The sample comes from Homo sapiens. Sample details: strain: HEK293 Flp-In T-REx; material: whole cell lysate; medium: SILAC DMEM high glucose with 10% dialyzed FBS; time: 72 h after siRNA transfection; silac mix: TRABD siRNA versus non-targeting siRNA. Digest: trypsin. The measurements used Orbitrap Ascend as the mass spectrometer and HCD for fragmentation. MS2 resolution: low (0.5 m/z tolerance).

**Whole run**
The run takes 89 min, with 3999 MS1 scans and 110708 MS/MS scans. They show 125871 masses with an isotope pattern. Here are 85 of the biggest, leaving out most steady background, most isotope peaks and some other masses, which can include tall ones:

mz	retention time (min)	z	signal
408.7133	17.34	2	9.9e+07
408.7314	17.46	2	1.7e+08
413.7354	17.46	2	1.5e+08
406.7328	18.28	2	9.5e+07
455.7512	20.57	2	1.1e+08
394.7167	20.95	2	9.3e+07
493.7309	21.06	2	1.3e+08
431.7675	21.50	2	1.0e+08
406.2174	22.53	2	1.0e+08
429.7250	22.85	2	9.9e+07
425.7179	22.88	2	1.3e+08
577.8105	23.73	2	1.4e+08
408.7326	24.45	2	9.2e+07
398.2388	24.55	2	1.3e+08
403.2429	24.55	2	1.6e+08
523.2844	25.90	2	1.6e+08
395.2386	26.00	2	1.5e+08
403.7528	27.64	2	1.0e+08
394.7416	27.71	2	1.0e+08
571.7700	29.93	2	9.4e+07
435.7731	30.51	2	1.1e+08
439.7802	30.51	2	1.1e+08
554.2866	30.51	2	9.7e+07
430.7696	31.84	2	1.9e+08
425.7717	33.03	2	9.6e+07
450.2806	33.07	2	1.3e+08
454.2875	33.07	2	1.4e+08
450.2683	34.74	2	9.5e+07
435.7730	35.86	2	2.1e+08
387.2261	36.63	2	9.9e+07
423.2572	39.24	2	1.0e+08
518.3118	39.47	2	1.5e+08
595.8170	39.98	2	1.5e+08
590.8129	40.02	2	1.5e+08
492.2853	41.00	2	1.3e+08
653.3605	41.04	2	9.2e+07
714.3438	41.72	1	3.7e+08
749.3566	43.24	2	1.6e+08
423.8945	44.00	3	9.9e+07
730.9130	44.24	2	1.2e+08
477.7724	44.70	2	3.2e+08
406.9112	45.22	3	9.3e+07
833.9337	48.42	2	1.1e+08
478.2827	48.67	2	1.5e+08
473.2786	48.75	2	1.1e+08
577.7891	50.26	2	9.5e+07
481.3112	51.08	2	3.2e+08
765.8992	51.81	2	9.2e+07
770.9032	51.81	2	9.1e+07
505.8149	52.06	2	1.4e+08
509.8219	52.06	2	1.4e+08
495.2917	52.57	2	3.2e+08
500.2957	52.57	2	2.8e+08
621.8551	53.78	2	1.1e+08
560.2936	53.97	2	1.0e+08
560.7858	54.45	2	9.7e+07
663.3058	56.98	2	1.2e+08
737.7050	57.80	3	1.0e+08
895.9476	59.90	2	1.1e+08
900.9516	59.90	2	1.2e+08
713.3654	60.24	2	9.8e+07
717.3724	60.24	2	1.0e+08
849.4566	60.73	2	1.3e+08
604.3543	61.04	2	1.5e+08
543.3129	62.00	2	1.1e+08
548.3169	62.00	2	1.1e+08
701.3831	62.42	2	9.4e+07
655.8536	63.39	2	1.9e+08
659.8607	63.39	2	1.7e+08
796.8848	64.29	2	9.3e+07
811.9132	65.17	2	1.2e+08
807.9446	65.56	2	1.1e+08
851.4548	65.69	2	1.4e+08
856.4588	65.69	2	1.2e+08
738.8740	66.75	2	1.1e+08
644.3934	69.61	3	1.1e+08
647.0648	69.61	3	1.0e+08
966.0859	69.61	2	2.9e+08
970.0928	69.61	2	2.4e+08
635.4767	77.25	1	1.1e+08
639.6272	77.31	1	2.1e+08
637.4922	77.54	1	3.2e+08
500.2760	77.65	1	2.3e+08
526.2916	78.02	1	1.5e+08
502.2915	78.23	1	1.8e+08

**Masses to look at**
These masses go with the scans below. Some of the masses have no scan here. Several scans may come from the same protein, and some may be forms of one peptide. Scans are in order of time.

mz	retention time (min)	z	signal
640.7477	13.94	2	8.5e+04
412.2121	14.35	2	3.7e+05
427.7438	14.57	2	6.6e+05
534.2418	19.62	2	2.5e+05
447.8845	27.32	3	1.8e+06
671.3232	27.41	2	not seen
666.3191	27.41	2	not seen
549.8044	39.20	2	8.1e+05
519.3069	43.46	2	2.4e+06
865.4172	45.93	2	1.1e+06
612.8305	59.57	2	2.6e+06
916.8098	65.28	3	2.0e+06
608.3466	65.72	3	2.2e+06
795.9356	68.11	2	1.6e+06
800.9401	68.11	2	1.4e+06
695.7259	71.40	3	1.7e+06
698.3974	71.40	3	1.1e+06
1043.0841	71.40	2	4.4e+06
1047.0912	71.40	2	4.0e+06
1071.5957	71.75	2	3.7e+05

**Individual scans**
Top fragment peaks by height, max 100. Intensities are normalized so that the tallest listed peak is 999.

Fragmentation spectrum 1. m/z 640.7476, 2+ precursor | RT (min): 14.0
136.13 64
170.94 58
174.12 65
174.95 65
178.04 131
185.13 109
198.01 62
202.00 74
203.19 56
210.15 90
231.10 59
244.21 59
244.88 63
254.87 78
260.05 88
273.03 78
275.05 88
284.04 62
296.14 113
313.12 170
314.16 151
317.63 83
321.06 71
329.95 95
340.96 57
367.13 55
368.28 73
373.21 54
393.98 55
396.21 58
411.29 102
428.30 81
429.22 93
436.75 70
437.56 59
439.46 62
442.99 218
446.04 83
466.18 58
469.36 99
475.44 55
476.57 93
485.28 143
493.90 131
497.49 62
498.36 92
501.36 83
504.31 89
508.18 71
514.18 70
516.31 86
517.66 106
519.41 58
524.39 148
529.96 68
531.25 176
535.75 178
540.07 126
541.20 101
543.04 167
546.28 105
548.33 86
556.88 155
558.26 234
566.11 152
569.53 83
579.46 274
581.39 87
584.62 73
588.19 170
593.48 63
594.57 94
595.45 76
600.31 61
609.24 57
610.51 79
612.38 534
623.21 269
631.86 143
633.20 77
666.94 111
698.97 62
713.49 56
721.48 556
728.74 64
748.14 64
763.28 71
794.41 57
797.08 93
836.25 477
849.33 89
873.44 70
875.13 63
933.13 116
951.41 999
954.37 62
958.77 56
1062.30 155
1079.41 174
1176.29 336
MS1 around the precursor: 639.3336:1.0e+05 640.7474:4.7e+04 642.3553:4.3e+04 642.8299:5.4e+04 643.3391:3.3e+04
ID: NSQDDYDEER[+10.0083]
Match probability: 99%
Marked peaks: 136.13 immonium Y, 174.12 a2, 185.13 y1 or b2-NH3, 202.00 b2, 296.14 y2-H2O, 313.12 b3-NH3, 329.95 b3, 428.30 b4-NH3, 442.99 y3, 558.26 y4, 631.86 parent-H2O^2, 721.48 y5, 836.25 y6, 951.41 y7, 1062.30 y8-NH3, 1079.41 y8

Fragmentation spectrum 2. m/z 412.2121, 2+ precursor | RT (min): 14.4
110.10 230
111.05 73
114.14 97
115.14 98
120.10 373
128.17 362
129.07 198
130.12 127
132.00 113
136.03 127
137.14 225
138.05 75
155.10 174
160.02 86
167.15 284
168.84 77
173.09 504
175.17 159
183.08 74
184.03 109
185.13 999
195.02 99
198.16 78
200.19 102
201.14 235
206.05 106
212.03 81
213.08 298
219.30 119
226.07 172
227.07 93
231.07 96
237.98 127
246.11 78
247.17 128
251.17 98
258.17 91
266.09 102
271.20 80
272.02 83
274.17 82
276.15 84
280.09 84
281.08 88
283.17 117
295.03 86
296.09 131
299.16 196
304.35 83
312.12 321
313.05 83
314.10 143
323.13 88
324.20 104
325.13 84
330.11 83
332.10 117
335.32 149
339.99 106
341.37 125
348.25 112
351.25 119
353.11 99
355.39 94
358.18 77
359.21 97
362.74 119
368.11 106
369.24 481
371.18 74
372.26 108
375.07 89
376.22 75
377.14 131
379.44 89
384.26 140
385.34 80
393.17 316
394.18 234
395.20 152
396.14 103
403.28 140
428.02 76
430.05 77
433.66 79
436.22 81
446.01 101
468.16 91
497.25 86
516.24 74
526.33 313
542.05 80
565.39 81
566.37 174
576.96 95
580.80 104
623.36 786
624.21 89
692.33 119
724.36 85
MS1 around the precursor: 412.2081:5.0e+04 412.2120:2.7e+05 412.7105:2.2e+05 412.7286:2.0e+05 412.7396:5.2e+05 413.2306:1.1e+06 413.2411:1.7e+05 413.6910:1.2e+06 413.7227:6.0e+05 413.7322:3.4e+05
ID: VTPDPER[+10.0083]
Match probability: 98%
Marked peaks: 167.15 y1-H2O, 173.09 a2, 183.08 b2-H2O, 185.13 y1, 201.14 b2, 312.12 y5^2, 314.10 y2, 403.28 parent-H2O^2, 526.33 y4, 623.36 y5, 624.21 y5 iso1, 724.36 y6

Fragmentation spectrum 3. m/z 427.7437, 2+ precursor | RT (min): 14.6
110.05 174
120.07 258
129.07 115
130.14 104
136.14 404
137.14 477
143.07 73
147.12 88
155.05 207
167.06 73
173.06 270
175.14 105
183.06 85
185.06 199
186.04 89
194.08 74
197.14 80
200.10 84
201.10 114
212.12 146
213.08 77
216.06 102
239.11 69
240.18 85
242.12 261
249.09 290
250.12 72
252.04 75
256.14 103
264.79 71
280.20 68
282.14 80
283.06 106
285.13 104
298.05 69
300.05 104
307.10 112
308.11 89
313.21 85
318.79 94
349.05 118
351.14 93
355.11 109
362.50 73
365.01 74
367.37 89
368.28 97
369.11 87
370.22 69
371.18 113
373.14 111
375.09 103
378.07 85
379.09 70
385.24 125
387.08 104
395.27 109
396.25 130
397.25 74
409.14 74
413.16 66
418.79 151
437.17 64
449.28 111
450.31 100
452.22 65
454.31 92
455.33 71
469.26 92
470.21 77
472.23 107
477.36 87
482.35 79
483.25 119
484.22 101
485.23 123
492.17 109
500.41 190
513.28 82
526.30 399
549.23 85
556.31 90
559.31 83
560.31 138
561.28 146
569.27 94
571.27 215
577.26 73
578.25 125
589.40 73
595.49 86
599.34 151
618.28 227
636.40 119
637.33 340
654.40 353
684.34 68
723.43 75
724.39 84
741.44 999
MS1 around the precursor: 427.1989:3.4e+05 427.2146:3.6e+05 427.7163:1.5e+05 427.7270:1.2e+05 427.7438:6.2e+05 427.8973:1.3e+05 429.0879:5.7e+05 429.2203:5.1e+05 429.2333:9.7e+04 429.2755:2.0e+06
ID: ISQGNISK[+8.0142]
Match probability: 99%
Marked peaks: 137.14 y1-H2O, 155.05 y1, 173.06 a2, 183.06 b2-H2O, 201.10 b2, 242.12 y2, 418.79 parent-H2O^2, 452.22 y4-NH3, 469.26 y4, 482.35 b5-H2O, 483.25 b5-NH3, 526.30 y5, 636.40 y6-H2O, 637.33 y6-NH3, 654.40 y6, 723.43 y7-H2O, 724.39 y7-NH3, 741.44 y7

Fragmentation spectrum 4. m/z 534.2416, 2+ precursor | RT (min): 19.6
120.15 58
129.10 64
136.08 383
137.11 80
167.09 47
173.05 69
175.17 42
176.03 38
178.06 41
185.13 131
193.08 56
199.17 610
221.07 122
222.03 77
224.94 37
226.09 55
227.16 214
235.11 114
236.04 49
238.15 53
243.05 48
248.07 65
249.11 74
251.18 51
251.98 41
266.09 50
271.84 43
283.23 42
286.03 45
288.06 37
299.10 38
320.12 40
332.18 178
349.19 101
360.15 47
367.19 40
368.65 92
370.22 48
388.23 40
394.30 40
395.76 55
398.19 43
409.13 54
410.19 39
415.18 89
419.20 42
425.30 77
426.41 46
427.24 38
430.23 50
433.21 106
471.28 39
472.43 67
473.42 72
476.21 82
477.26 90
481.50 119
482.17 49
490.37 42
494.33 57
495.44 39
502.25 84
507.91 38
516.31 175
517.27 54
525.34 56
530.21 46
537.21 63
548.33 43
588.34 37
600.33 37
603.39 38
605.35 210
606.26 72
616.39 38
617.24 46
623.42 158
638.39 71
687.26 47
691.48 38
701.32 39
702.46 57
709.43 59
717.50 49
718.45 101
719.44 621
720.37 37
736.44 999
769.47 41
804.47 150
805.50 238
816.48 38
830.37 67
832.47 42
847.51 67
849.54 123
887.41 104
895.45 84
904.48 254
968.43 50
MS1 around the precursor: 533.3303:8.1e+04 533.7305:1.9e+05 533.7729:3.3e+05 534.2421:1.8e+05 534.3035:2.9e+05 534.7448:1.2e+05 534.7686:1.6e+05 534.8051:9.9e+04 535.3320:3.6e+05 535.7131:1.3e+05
ID: YGQNGDFTR[+10.0083]
Match probability: 99%
Marked peaks: 120.15 immonium F, 185.13 y1, 193.08 a2, 221.07 b2, 332.18 b3-NH3, 349.19 b3, 415.18 y3-H2O or y7-H2O^2, 433.21 y3, 502.25 b5-H2O, 548.33 y4, 588.34 y5-NH3, 605.35 y5, 606.26 y5 iso1, 617.24 b6-H2O, 701.32 y6-H2O, 719.44 y6, 720.37 y6 iso1, 830.37 y7-NH3, 847.51 y7, 887.41 y8-NH3, 904.48 y8

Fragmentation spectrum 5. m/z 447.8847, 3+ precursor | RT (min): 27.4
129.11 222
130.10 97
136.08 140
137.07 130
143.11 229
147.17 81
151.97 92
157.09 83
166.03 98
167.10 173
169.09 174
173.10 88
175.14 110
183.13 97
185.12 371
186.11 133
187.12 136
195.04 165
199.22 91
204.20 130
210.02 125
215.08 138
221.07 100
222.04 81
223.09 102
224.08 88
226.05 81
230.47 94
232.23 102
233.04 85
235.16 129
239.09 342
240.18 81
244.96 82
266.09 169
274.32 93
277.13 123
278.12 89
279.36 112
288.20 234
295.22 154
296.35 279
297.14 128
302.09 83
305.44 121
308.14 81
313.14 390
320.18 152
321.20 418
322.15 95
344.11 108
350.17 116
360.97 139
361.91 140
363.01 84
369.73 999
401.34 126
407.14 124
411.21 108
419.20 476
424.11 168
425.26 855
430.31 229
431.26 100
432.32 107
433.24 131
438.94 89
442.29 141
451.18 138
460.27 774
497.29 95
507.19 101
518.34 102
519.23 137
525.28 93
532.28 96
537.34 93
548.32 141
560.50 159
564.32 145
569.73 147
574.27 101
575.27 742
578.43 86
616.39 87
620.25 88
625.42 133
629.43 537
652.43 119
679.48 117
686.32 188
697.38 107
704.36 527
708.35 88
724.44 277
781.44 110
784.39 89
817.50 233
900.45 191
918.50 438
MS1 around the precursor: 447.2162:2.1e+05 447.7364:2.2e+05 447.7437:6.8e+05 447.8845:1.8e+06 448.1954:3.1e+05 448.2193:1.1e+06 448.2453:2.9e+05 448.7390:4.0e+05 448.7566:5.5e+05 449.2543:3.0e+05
ID: GQTHTLEDFQR[+10.0083]
Match probability: 99%
Marked peaks: 167.10 y1-H2O, 169.09 b2-NH3, 185.12 y1, 295.22 y2-H2O, 313.14 y2, 407.14 b4-NH3, 424.11 b4, 460.27 y3, 525.28 b5, 575.27 y4, 704.36 y5, 817.50 y6, 918.50 y7

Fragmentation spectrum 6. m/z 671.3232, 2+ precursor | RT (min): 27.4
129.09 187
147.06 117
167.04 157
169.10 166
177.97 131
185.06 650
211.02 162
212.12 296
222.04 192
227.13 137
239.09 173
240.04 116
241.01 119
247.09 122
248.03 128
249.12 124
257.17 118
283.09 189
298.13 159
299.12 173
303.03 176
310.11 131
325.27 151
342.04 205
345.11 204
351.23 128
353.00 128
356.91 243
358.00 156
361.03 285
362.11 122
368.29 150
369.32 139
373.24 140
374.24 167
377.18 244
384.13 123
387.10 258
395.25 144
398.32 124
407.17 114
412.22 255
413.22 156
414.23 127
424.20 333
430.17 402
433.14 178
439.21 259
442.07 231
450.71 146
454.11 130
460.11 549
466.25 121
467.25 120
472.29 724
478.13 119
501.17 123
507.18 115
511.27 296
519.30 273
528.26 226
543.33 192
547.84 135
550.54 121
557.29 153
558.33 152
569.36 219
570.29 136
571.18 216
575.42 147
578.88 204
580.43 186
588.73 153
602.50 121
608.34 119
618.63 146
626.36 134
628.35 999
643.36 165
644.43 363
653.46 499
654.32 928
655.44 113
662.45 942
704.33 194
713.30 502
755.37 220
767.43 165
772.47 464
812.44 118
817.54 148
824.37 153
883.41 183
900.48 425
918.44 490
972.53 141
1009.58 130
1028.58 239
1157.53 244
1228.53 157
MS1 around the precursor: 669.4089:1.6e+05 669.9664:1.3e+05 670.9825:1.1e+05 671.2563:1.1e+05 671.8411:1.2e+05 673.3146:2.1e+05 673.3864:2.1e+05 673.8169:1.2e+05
Same neutral mass as scan 5, in a different charge state and at about the same time. Shared peaks include that scan's b4, y1, y4, y5, y6 and y7.
ID: GQTHTLEDFQR[+10.0083]
Match probability: 99%
Marked peaks: 169.10 b2-NH3, 185.06 y1, 407.17 b4-NH3, 424.20 b4, 460.11 y3 or y7^2, 507.18 b5-H2O, 528.26 y8^2, 557.29 y4-H2O, 575.42 y4, 578.88 y9^2, 662.45 parent-H2O^2, 704.33 y5, 767.43 b7, 817.54 y6, 918.44 y7, 1157.53 b10

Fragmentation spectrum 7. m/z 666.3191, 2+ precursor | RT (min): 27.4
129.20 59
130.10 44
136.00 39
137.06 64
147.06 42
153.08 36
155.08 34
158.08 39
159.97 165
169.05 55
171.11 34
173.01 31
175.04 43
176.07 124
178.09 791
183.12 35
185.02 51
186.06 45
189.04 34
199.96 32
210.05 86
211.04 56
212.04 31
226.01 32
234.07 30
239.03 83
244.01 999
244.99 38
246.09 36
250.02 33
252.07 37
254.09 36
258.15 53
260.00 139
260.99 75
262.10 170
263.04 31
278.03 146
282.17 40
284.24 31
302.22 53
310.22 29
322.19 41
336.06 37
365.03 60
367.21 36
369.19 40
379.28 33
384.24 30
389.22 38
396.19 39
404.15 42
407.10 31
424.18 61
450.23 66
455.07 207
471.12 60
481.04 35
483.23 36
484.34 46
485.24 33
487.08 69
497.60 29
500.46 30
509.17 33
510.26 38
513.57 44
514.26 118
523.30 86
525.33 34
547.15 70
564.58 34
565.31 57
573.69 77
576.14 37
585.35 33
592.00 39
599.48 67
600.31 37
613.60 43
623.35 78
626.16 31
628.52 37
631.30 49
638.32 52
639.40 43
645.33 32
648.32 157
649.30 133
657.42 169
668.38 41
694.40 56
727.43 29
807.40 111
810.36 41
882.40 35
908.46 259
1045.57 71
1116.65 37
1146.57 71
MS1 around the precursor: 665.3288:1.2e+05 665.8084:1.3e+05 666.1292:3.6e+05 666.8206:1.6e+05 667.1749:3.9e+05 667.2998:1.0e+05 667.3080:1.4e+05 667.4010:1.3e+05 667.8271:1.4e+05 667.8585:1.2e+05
Relative to scan 6, this peptide measures about 10.01 Da lighter. Shared peaks include that scan's b4. Moved by the same mass: scan 6's y1 to 175.04, y4 to 565.31, y5 to 694.40, y6 to 807.40, y7 to 908.46.
ID: GQTHTLEDFQR
Match probability: 99%
Marked peaks: 169.05 b2-NH3, 175.04 y1, 396.19 a4, 407.10 b4-NH3, 424.18 b4, 450.23 y3, 455.07 y7^2, 514.26 y8-H2O^2, 523.30 y8^2, 525.33 b5, 565.31 y4, 638.32 b6, 657.42 parent-H2O^2, 694.40 y5, 807.40 y6, 882.40 b8, 908.46 y7, 1045.57 y8, 1146.57 y9

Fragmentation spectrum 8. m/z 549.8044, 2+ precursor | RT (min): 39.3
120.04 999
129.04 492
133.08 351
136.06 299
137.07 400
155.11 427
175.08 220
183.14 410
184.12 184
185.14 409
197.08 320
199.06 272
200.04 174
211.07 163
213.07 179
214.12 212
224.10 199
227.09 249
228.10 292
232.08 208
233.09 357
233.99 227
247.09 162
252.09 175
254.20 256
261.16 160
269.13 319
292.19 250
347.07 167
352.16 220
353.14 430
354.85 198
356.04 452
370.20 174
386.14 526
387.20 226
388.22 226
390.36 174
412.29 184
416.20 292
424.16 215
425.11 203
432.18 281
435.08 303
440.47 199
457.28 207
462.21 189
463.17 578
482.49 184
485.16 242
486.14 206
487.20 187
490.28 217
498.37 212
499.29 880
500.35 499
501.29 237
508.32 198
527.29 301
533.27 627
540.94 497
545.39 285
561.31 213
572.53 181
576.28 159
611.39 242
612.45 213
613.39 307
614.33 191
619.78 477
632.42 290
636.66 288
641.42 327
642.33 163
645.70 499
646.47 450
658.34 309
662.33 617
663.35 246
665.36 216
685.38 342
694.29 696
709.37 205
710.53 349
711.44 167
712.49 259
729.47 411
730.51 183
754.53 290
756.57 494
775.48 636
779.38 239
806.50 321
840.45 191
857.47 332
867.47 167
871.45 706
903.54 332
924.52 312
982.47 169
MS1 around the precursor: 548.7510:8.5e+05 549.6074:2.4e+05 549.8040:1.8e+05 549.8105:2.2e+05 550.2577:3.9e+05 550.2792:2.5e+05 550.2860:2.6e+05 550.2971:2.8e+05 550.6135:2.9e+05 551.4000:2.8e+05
ID: QLQAIEFNK[+8.0142]
Match probability: 99%
Marked peaks: 120.04 immonium F, 137.07 y1-H2O, 155.11 y1, 214.12 a2, 224.10 b2-H2O, 269.13 y2, 352.16 b3-H2O, 353.14 b3-NH3, 370.20 b3, 416.20 y3, 424.16 b4-NH3, 540.94 parent-H2O^2, 545.39 y4, 658.34 y5, 665.36 b6-H2O, 729.47 y6, 730.51 y6 iso1, 840.45 y7-NH3, 857.47 y7

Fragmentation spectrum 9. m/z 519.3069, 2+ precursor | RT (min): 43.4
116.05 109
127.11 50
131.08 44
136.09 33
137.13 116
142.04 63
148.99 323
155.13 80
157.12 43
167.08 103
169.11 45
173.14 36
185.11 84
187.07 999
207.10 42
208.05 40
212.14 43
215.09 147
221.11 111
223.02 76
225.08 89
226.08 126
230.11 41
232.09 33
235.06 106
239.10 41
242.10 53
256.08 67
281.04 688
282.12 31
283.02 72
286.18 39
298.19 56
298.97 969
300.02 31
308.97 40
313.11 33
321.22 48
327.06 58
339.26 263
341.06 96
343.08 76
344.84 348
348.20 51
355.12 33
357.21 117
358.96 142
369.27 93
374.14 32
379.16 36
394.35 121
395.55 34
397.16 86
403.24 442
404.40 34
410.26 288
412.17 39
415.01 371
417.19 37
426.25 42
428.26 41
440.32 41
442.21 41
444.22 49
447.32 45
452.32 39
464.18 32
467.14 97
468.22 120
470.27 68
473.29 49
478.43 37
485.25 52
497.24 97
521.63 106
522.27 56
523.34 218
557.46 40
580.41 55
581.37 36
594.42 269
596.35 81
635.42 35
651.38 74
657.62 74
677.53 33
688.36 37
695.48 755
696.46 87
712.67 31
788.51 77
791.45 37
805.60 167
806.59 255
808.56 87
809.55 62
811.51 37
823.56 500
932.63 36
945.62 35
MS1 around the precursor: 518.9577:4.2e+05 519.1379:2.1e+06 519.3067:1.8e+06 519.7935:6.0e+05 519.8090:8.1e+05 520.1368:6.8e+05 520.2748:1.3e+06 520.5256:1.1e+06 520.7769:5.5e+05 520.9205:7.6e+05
ID: DVQTALALAK[+8.0142]
Match probability: 99%
Marked peaks: 137.13 y1-H2O, 155.13 y1, 187.07 a2, 215.09 b2, 226.08 y2, 321.22 y3-H2O, 339.26 y3, 343.08 b3, 403.24 y8-H2O^2, 410.26 y4, 426.25 b4-H2O, 444.22 b4, 497.24 b5-H2O, 523.34 y5, 594.42 y6, 677.53 y7-H2O, 695.48 y7, 696.46 y7 iso1, 823.56 y8

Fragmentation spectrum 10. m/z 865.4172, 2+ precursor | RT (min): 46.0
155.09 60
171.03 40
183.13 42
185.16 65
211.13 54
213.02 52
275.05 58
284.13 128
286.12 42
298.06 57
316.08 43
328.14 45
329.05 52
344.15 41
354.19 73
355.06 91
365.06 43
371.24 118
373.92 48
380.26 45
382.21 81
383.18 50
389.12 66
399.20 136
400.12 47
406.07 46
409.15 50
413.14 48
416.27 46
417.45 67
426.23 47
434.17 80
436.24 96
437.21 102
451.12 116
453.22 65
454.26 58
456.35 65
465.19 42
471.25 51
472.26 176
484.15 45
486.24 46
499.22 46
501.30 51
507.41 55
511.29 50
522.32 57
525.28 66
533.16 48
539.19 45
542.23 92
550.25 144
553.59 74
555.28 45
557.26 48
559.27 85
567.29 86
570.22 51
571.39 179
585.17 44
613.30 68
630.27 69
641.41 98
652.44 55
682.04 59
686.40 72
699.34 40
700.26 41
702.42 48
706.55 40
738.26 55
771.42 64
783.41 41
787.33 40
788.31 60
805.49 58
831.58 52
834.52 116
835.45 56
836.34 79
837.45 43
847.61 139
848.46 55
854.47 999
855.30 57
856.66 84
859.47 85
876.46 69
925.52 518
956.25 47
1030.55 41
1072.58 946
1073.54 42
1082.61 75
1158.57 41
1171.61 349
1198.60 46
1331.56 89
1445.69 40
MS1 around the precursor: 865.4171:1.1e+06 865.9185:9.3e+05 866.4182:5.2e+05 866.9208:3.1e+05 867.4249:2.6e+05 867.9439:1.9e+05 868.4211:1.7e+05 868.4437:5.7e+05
ID: LGNNC[+57.0215]VFAPADVTSEK[+8.0142]
Match probability: 99%
Marked peaks: 155.09 y1, 284.13 y2, 354.19 y3-NH3, 371.24 y3, 382.21 b4-NH3, 399.20 b4, 400.12 b4 iso1, 472.26 y4, 542.23 b5-NH3, 559.27 b5, 571.39 y5, 630.27 a6, 641.41 b6-NH3, 686.40 y6, 787.33 b7-H2O, 788.31 b7-NH3, 805.49 b7, 854.47 y8, 855.30 y8 iso1, 856.66 parent-H2O^2, 859.47 b8-NH3, 876.46 b8, 925.52 y9, 1072.58 y10, 1073.54 y10 iso1, 1171.61 y11, 1331.56 y12, 1445.69 y13

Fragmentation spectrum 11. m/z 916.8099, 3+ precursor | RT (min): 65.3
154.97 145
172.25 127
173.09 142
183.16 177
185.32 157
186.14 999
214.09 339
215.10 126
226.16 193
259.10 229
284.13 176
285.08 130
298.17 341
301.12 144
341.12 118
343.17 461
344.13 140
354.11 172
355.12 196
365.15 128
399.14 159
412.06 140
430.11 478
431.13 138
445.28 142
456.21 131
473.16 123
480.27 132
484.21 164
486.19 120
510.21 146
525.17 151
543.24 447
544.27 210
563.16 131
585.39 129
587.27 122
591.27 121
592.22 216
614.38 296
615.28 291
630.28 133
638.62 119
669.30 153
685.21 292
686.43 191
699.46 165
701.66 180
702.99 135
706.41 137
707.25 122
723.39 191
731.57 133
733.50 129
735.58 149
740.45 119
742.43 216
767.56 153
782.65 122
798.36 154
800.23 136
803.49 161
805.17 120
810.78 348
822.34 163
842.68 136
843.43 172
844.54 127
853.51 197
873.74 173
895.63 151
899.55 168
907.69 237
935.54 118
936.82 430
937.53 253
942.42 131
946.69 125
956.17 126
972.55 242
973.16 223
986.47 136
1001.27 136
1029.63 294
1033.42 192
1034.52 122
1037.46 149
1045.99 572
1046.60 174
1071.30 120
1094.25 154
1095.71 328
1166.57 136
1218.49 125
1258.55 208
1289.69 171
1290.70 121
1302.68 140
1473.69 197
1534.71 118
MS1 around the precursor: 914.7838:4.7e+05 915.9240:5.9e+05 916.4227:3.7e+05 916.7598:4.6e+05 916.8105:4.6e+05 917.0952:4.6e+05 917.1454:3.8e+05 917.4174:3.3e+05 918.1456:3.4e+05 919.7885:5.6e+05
Relative to scan 10, this peptide measures about 1018.59 Da heavier. Recurring here: that scan's b4 and y1. Shifted by that mass: scan 10's y2 to 1302.68 (y12 here).
ID: LGNNC[+57.0215]VFAPADVTSEK[+8.0142]DVQTALALAK[+8.0142]
Match probability: 99%
Marked peaks: 154.97 y1, 226.16 y2, 298.17 y6^2, 399.14 b4, 936.82 y18^2, 972.55 y19^2, 1045.99 y20^2, 1095.71 y21^2, 1258.55 b12, 1289.69 y24^2, 1302.68 y12

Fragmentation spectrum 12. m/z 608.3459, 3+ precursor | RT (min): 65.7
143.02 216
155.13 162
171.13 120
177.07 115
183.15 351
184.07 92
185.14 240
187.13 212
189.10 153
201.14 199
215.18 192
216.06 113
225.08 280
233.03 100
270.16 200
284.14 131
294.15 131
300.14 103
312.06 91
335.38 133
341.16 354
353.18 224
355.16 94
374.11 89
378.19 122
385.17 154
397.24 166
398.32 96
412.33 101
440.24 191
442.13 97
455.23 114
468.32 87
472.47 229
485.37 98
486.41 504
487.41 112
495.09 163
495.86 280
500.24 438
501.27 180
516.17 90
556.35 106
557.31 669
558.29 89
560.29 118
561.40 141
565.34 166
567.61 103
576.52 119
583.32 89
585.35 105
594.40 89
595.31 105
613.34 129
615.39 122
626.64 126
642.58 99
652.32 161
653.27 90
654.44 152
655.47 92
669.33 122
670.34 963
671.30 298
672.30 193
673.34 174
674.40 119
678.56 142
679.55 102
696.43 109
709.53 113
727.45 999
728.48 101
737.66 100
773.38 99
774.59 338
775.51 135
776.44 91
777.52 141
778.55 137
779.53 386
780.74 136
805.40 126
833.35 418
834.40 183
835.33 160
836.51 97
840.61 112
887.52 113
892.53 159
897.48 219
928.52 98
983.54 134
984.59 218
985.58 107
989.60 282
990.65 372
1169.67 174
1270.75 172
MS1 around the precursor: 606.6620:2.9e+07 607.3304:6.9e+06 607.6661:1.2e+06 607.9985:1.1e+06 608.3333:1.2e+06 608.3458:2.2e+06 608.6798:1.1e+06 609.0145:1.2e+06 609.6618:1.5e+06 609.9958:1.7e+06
ID: GLVAVITGGASGLGLATAER[+10.0083]
Match probability: 99%
Marked peaks: 171.13 b2, 185.14 y1, 270.16 b3, 341.16 b4, 385.17 y3, 440.24 b5, 486.41 y4, 487.41 y4 iso1, 557.31 y5, 558.29 y5 iso1, 585.35 y13^2, 654.44 b7, 669.33 b16^2, 670.34 y6, 671.30 y6 iso1, 727.45 y7, 728.48 y7 iso1, 777.52 y17^2, 840.61 y8, 897.48 y9, 983.54 b12, 984.59 y10, 985.58 y10 iso1, 1169.67 y13, 1270.75 y14

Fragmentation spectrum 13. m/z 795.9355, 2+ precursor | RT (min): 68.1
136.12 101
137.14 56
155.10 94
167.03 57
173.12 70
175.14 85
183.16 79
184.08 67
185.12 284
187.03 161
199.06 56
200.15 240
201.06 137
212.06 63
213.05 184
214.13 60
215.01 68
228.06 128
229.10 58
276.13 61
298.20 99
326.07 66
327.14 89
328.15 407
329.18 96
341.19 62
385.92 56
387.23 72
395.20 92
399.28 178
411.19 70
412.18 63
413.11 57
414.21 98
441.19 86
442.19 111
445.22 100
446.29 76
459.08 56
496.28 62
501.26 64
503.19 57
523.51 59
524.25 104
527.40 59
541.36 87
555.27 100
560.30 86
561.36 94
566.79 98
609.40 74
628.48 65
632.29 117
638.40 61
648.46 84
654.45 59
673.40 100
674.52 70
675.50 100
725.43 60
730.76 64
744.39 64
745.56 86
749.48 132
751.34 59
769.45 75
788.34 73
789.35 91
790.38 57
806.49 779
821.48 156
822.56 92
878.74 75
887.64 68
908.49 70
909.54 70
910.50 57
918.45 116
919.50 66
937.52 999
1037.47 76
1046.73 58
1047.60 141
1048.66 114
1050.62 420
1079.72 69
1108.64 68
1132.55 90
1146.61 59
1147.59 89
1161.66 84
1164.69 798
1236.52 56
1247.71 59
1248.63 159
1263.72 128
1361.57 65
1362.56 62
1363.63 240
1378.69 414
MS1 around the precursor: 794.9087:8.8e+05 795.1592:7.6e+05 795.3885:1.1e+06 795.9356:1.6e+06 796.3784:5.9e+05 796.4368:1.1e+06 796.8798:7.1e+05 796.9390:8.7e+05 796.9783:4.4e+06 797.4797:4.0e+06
ID: VLDVNLMGTFNVIR
Match probability: 99%
Marked peaks: 175.14 y1, 185.12 a2, 213.05 b2, 328.15 b3, 387.23 y3, 399.28 a4, 501.26 y4, 524.25 b5-NH3, 541.36 b5, 632.29 y11^2, 648.46 y5, 654.45 b6, 749.48 y6, 806.49 y7, 937.52 y8, 1050.62 y9, 1146.61 y10-H2O, 1147.59 y10-NH3, 1164.69 y10, 1263.72 y11, 1378.69 y12

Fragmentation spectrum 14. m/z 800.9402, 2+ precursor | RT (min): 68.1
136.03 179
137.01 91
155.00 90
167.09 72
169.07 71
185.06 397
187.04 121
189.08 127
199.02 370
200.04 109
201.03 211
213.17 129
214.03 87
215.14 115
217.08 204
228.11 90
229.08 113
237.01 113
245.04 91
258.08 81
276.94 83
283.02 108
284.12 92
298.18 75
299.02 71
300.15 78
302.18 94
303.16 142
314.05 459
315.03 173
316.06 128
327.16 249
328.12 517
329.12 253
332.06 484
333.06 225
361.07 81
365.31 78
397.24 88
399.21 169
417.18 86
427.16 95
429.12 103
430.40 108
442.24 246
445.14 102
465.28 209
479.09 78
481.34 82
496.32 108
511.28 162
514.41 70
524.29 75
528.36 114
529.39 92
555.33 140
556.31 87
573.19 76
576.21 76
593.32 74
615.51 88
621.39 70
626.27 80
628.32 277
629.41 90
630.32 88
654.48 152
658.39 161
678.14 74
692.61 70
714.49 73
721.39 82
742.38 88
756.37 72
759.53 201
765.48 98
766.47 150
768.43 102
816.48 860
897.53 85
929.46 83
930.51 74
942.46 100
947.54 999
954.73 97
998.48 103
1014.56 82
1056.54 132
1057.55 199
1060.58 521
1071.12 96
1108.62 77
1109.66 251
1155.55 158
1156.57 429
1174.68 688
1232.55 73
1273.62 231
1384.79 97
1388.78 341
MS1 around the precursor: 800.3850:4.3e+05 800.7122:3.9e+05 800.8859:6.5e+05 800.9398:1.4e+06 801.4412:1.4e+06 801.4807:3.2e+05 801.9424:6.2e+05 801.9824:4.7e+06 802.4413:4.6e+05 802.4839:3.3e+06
Against scan 13, the neutral mass is about 10.01 Da heavier. Shared peaks include that scan's b2, b3 and b6. Moved by the same mass: scan 13's y1 to 185.06, y3 to 397.24, y4 to 511.28, y5 to 658.39, y6 to 759.53.
ID: VLDVNLMGTFNVIR[+10.0083]
Match probability: 99%
Marked peaks: 167.09 y1-H2O, 185.06 y1, 213.17 b2, 298.18 y2, 300.15 a3, 328.12 b3, 397.24 y3, 399.21 a4, 427.16 b4, 511.28 y4, 524.29 b5-NH3, 626.27 a6, 654.48 b6, 658.39 y5, 759.53 y6, 768.43 b7-NH3, 816.48 y7, 929.46 y8-H2O, 947.54 y8, 1060.58 y9, 1174.68 y10, 1273.62 y11, 1388.78 y12

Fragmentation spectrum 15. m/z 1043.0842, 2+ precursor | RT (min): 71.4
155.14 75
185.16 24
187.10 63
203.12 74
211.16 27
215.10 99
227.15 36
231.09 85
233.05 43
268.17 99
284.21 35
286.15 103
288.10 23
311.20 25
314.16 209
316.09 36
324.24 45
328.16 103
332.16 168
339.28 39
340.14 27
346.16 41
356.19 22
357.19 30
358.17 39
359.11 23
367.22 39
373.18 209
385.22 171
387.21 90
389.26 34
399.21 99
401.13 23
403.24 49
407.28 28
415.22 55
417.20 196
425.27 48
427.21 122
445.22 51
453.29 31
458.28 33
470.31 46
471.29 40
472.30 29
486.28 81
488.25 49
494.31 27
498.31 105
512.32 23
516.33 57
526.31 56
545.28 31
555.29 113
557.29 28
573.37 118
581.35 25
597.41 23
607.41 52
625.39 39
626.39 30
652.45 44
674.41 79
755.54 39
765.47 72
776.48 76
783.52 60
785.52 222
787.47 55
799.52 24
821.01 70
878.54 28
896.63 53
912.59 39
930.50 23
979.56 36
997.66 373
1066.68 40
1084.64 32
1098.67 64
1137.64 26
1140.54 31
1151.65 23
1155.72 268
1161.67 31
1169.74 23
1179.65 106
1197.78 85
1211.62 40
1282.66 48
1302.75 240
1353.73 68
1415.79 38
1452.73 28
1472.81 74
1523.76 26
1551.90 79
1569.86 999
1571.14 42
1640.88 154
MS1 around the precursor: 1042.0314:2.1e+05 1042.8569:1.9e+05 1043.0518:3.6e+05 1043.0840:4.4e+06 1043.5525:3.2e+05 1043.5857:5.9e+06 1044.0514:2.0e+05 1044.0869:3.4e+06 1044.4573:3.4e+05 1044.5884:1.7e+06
ID: VMTIAPGLFGTPLLTSLPEK
Match probability: 99%
Marked peaks: 203.12 a2, 231.09 b2, 314.16 b3-H2O, 332.16 b3, 356.19 y3-NH3, 373.18 y3, 417.20 a4, 427.21 b4-H2O, 445.22 b4, 486.28 y4, 488.25 a5, 498.31 b5-H2O, 516.33 b5, 555.29 y5-H2O, 573.37 y5, 674.41 y6, 765.47 b8-H2O, 783.52 b8, 785.52 y15^2, 787.47 y7, 821.01 y16^2, 912.59 b9-H2O, 930.50 b9, 979.56 y9-H2O, 997.66 y9, 1098.67 y10, 1137.64 y11-H2O, 1155.72 y11, 1302.75 y12, 1415.79 y13, 1472.81 y14, 1551.90 y15-H2O, 1569.86 y15, 1640.88 y16

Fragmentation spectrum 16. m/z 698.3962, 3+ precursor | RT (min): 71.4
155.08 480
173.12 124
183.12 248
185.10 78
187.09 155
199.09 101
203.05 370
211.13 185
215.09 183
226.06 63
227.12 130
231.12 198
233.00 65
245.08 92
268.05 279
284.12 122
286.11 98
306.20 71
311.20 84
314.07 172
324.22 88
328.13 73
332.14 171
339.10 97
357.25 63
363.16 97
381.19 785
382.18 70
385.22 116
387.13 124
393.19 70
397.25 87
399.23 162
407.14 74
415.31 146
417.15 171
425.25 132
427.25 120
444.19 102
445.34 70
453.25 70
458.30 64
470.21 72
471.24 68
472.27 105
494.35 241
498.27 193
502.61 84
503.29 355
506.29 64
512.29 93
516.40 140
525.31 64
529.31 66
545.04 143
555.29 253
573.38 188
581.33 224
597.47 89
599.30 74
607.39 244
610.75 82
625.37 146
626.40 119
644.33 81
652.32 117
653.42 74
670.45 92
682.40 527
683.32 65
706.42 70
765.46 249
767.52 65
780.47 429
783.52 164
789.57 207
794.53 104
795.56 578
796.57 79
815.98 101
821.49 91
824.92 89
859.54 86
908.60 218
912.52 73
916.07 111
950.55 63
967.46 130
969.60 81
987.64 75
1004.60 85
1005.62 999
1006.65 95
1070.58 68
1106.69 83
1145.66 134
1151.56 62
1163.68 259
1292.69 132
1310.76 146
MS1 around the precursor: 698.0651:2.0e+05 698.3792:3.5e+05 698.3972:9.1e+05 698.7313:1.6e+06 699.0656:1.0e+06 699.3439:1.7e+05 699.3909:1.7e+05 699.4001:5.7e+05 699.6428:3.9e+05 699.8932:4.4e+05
Against scan 15, this peptide measures about 8.01 Da heavier. Recurring here: scan 15's b2, b3, b5 and b8. Shifted by that mass: scan 15's y3 to 381.19, y4 to 494.35, y5 to 581.33, y6 to 682.40, y7 to 795.56.
ID: VMTIAPGLFGTPLLTSLPEK[+8.0142]
Match probability: 99%
Marked peaks: 155.08 y1, 203.05 a2, 231.12 b2, 284.12 y2, 332.14 b3, 381.19 y3, 382.18 y3 iso1, 427.25 b4-H2O, 494.35 y4, 498.27 b5-H2O, 503.29 y9^2, 516.40 b5, 545.04 b11^2 or y10-H2O^2, 581.33 y5, 652.32 b7-H2O, 670.45 b7, 682.40 y6, 683.32 y6 iso1, 706.42 b14^2, 765.46 b8-H2O, 780.47 y15-H2O^2, 783.52 b8, 789.57 y15^2, 795.56 y7, 796.57 y7 iso1, 824.92 y16^2, 908.60 y8, 912.52 b9-H2O, 1005.62 y9, 1006.65 y9 iso1, 1070.58 b11-H2O, 1106.69 y10, 1163.68 y11, 1310.76 y12

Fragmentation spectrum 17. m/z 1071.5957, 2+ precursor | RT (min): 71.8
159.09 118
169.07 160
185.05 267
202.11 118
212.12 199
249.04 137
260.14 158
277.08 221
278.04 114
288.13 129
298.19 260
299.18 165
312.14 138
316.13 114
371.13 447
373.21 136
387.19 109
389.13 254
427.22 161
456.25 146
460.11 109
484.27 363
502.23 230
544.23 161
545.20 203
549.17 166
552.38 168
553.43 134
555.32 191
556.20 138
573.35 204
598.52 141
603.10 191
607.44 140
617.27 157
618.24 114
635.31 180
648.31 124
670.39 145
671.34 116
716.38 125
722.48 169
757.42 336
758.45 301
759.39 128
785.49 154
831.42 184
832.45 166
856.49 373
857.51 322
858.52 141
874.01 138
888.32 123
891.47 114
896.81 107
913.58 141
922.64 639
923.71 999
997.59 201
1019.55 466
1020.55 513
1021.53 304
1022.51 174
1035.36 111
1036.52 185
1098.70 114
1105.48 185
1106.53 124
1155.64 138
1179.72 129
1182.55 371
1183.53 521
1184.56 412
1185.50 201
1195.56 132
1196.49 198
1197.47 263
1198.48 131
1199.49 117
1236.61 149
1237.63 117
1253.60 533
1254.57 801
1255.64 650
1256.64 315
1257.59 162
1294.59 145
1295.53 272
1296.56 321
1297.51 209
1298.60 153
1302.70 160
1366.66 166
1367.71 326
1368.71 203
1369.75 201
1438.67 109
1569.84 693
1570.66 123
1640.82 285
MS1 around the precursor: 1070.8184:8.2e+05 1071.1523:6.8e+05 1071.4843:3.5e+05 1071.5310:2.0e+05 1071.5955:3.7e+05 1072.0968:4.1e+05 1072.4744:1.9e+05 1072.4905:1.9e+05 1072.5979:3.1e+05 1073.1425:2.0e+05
ID: [+57.0215]-VMTIAPGLFGTPLLTSLPEK
Match probability: 35%
Marked peaks: 260.14 a2, 288.13 b2, 371.13 b3-H2O, 373.21 y3, 389.13 b3, 484.27 b4-H2O, 502.23 b4, 545.20 a5, 555.32 b5-H2O or y5-H2O, 573.35 y5 or b5, 670.39 b6, 785.49 y15^2, 997.59 y9, 1098.70 y10, 1155.64 y11, 1302.70 y12, 1569.84 y15, 1570.66 y15 iso1, 1640.82 y16

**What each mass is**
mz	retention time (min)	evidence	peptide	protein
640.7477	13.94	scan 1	NSQDDYDEER[+10.0083]	SRP72
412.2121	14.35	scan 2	VTPDPER[+10.0083]	SRP72
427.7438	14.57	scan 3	ISQGNISK[+8.0142]	SRP72
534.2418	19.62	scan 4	YGQNGDFTR[+10.0083]	SRP72
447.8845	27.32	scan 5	GQTHTLEDFQR[+10.0083]	HSD17B10
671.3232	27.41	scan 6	GQTHTLEDFQR[+10.0083]	HSD17B10
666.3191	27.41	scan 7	GQTHTLEDFQR	HSD17B10
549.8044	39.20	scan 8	QLQAIEFNK[+8.0142]	SRP72
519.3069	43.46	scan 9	DVQTALALAK[+8.0142]	HSD17B10
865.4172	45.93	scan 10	LGNNC[+57.0215]VFAPADVTSEK[+8.0142]	HSD17B10
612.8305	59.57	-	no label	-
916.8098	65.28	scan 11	LGNNC[+57.0215]VFAPADVTSEK[+8.0142]DVQTALALAK[+8.0142]	HSD17B10
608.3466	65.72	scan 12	GLVAVITGGASGLGLATAER[+10.0083]	HSD17B10
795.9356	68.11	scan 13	VLDVNLMGTFNVIR	HSD17B10
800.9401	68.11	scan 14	VLDVNLMGTFNVIR[+10.0083]	HSD17B10
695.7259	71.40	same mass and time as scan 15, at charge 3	VMTIAPGLFGTPLLTSLPEK	HSD17B10
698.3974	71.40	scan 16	VMTIAPGLFGTPLLTSLPEK[+8.0142]	HSD17B10
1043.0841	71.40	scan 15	VMTIAPGLFGTPLLTSLPEK	HSD17B10
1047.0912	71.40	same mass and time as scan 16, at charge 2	VMTIAPGLFGTPLLTSLPEK[+8.0142]	HSD17B10
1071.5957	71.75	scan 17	[+57.0215]-VMTIAPGLFGTPLLTSLPEK (only a guess)	HSD17B10, if the peptide is right

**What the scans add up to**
- Scans 1, 2, 3, 4 and 8: 5 peptides of Signal recognition particle subunit SRP72 (SRP72, O76094). These scans cover residues 21-29, 138-147, 302-310, 384-391 and 570-576 of its 671 residues.
- Scans 5, 6, 7, 9, 10, 11, 12, 13, 14, 15 and 16: 7 peptides of 3-hydroxyacyl-CoA dehydrogenase type-2 (HSD17B10, Q99714). These scans cover residues 10-29, 54-79, 106-130 and 193-212 of its 261 residues. Scan 17 may belong here too.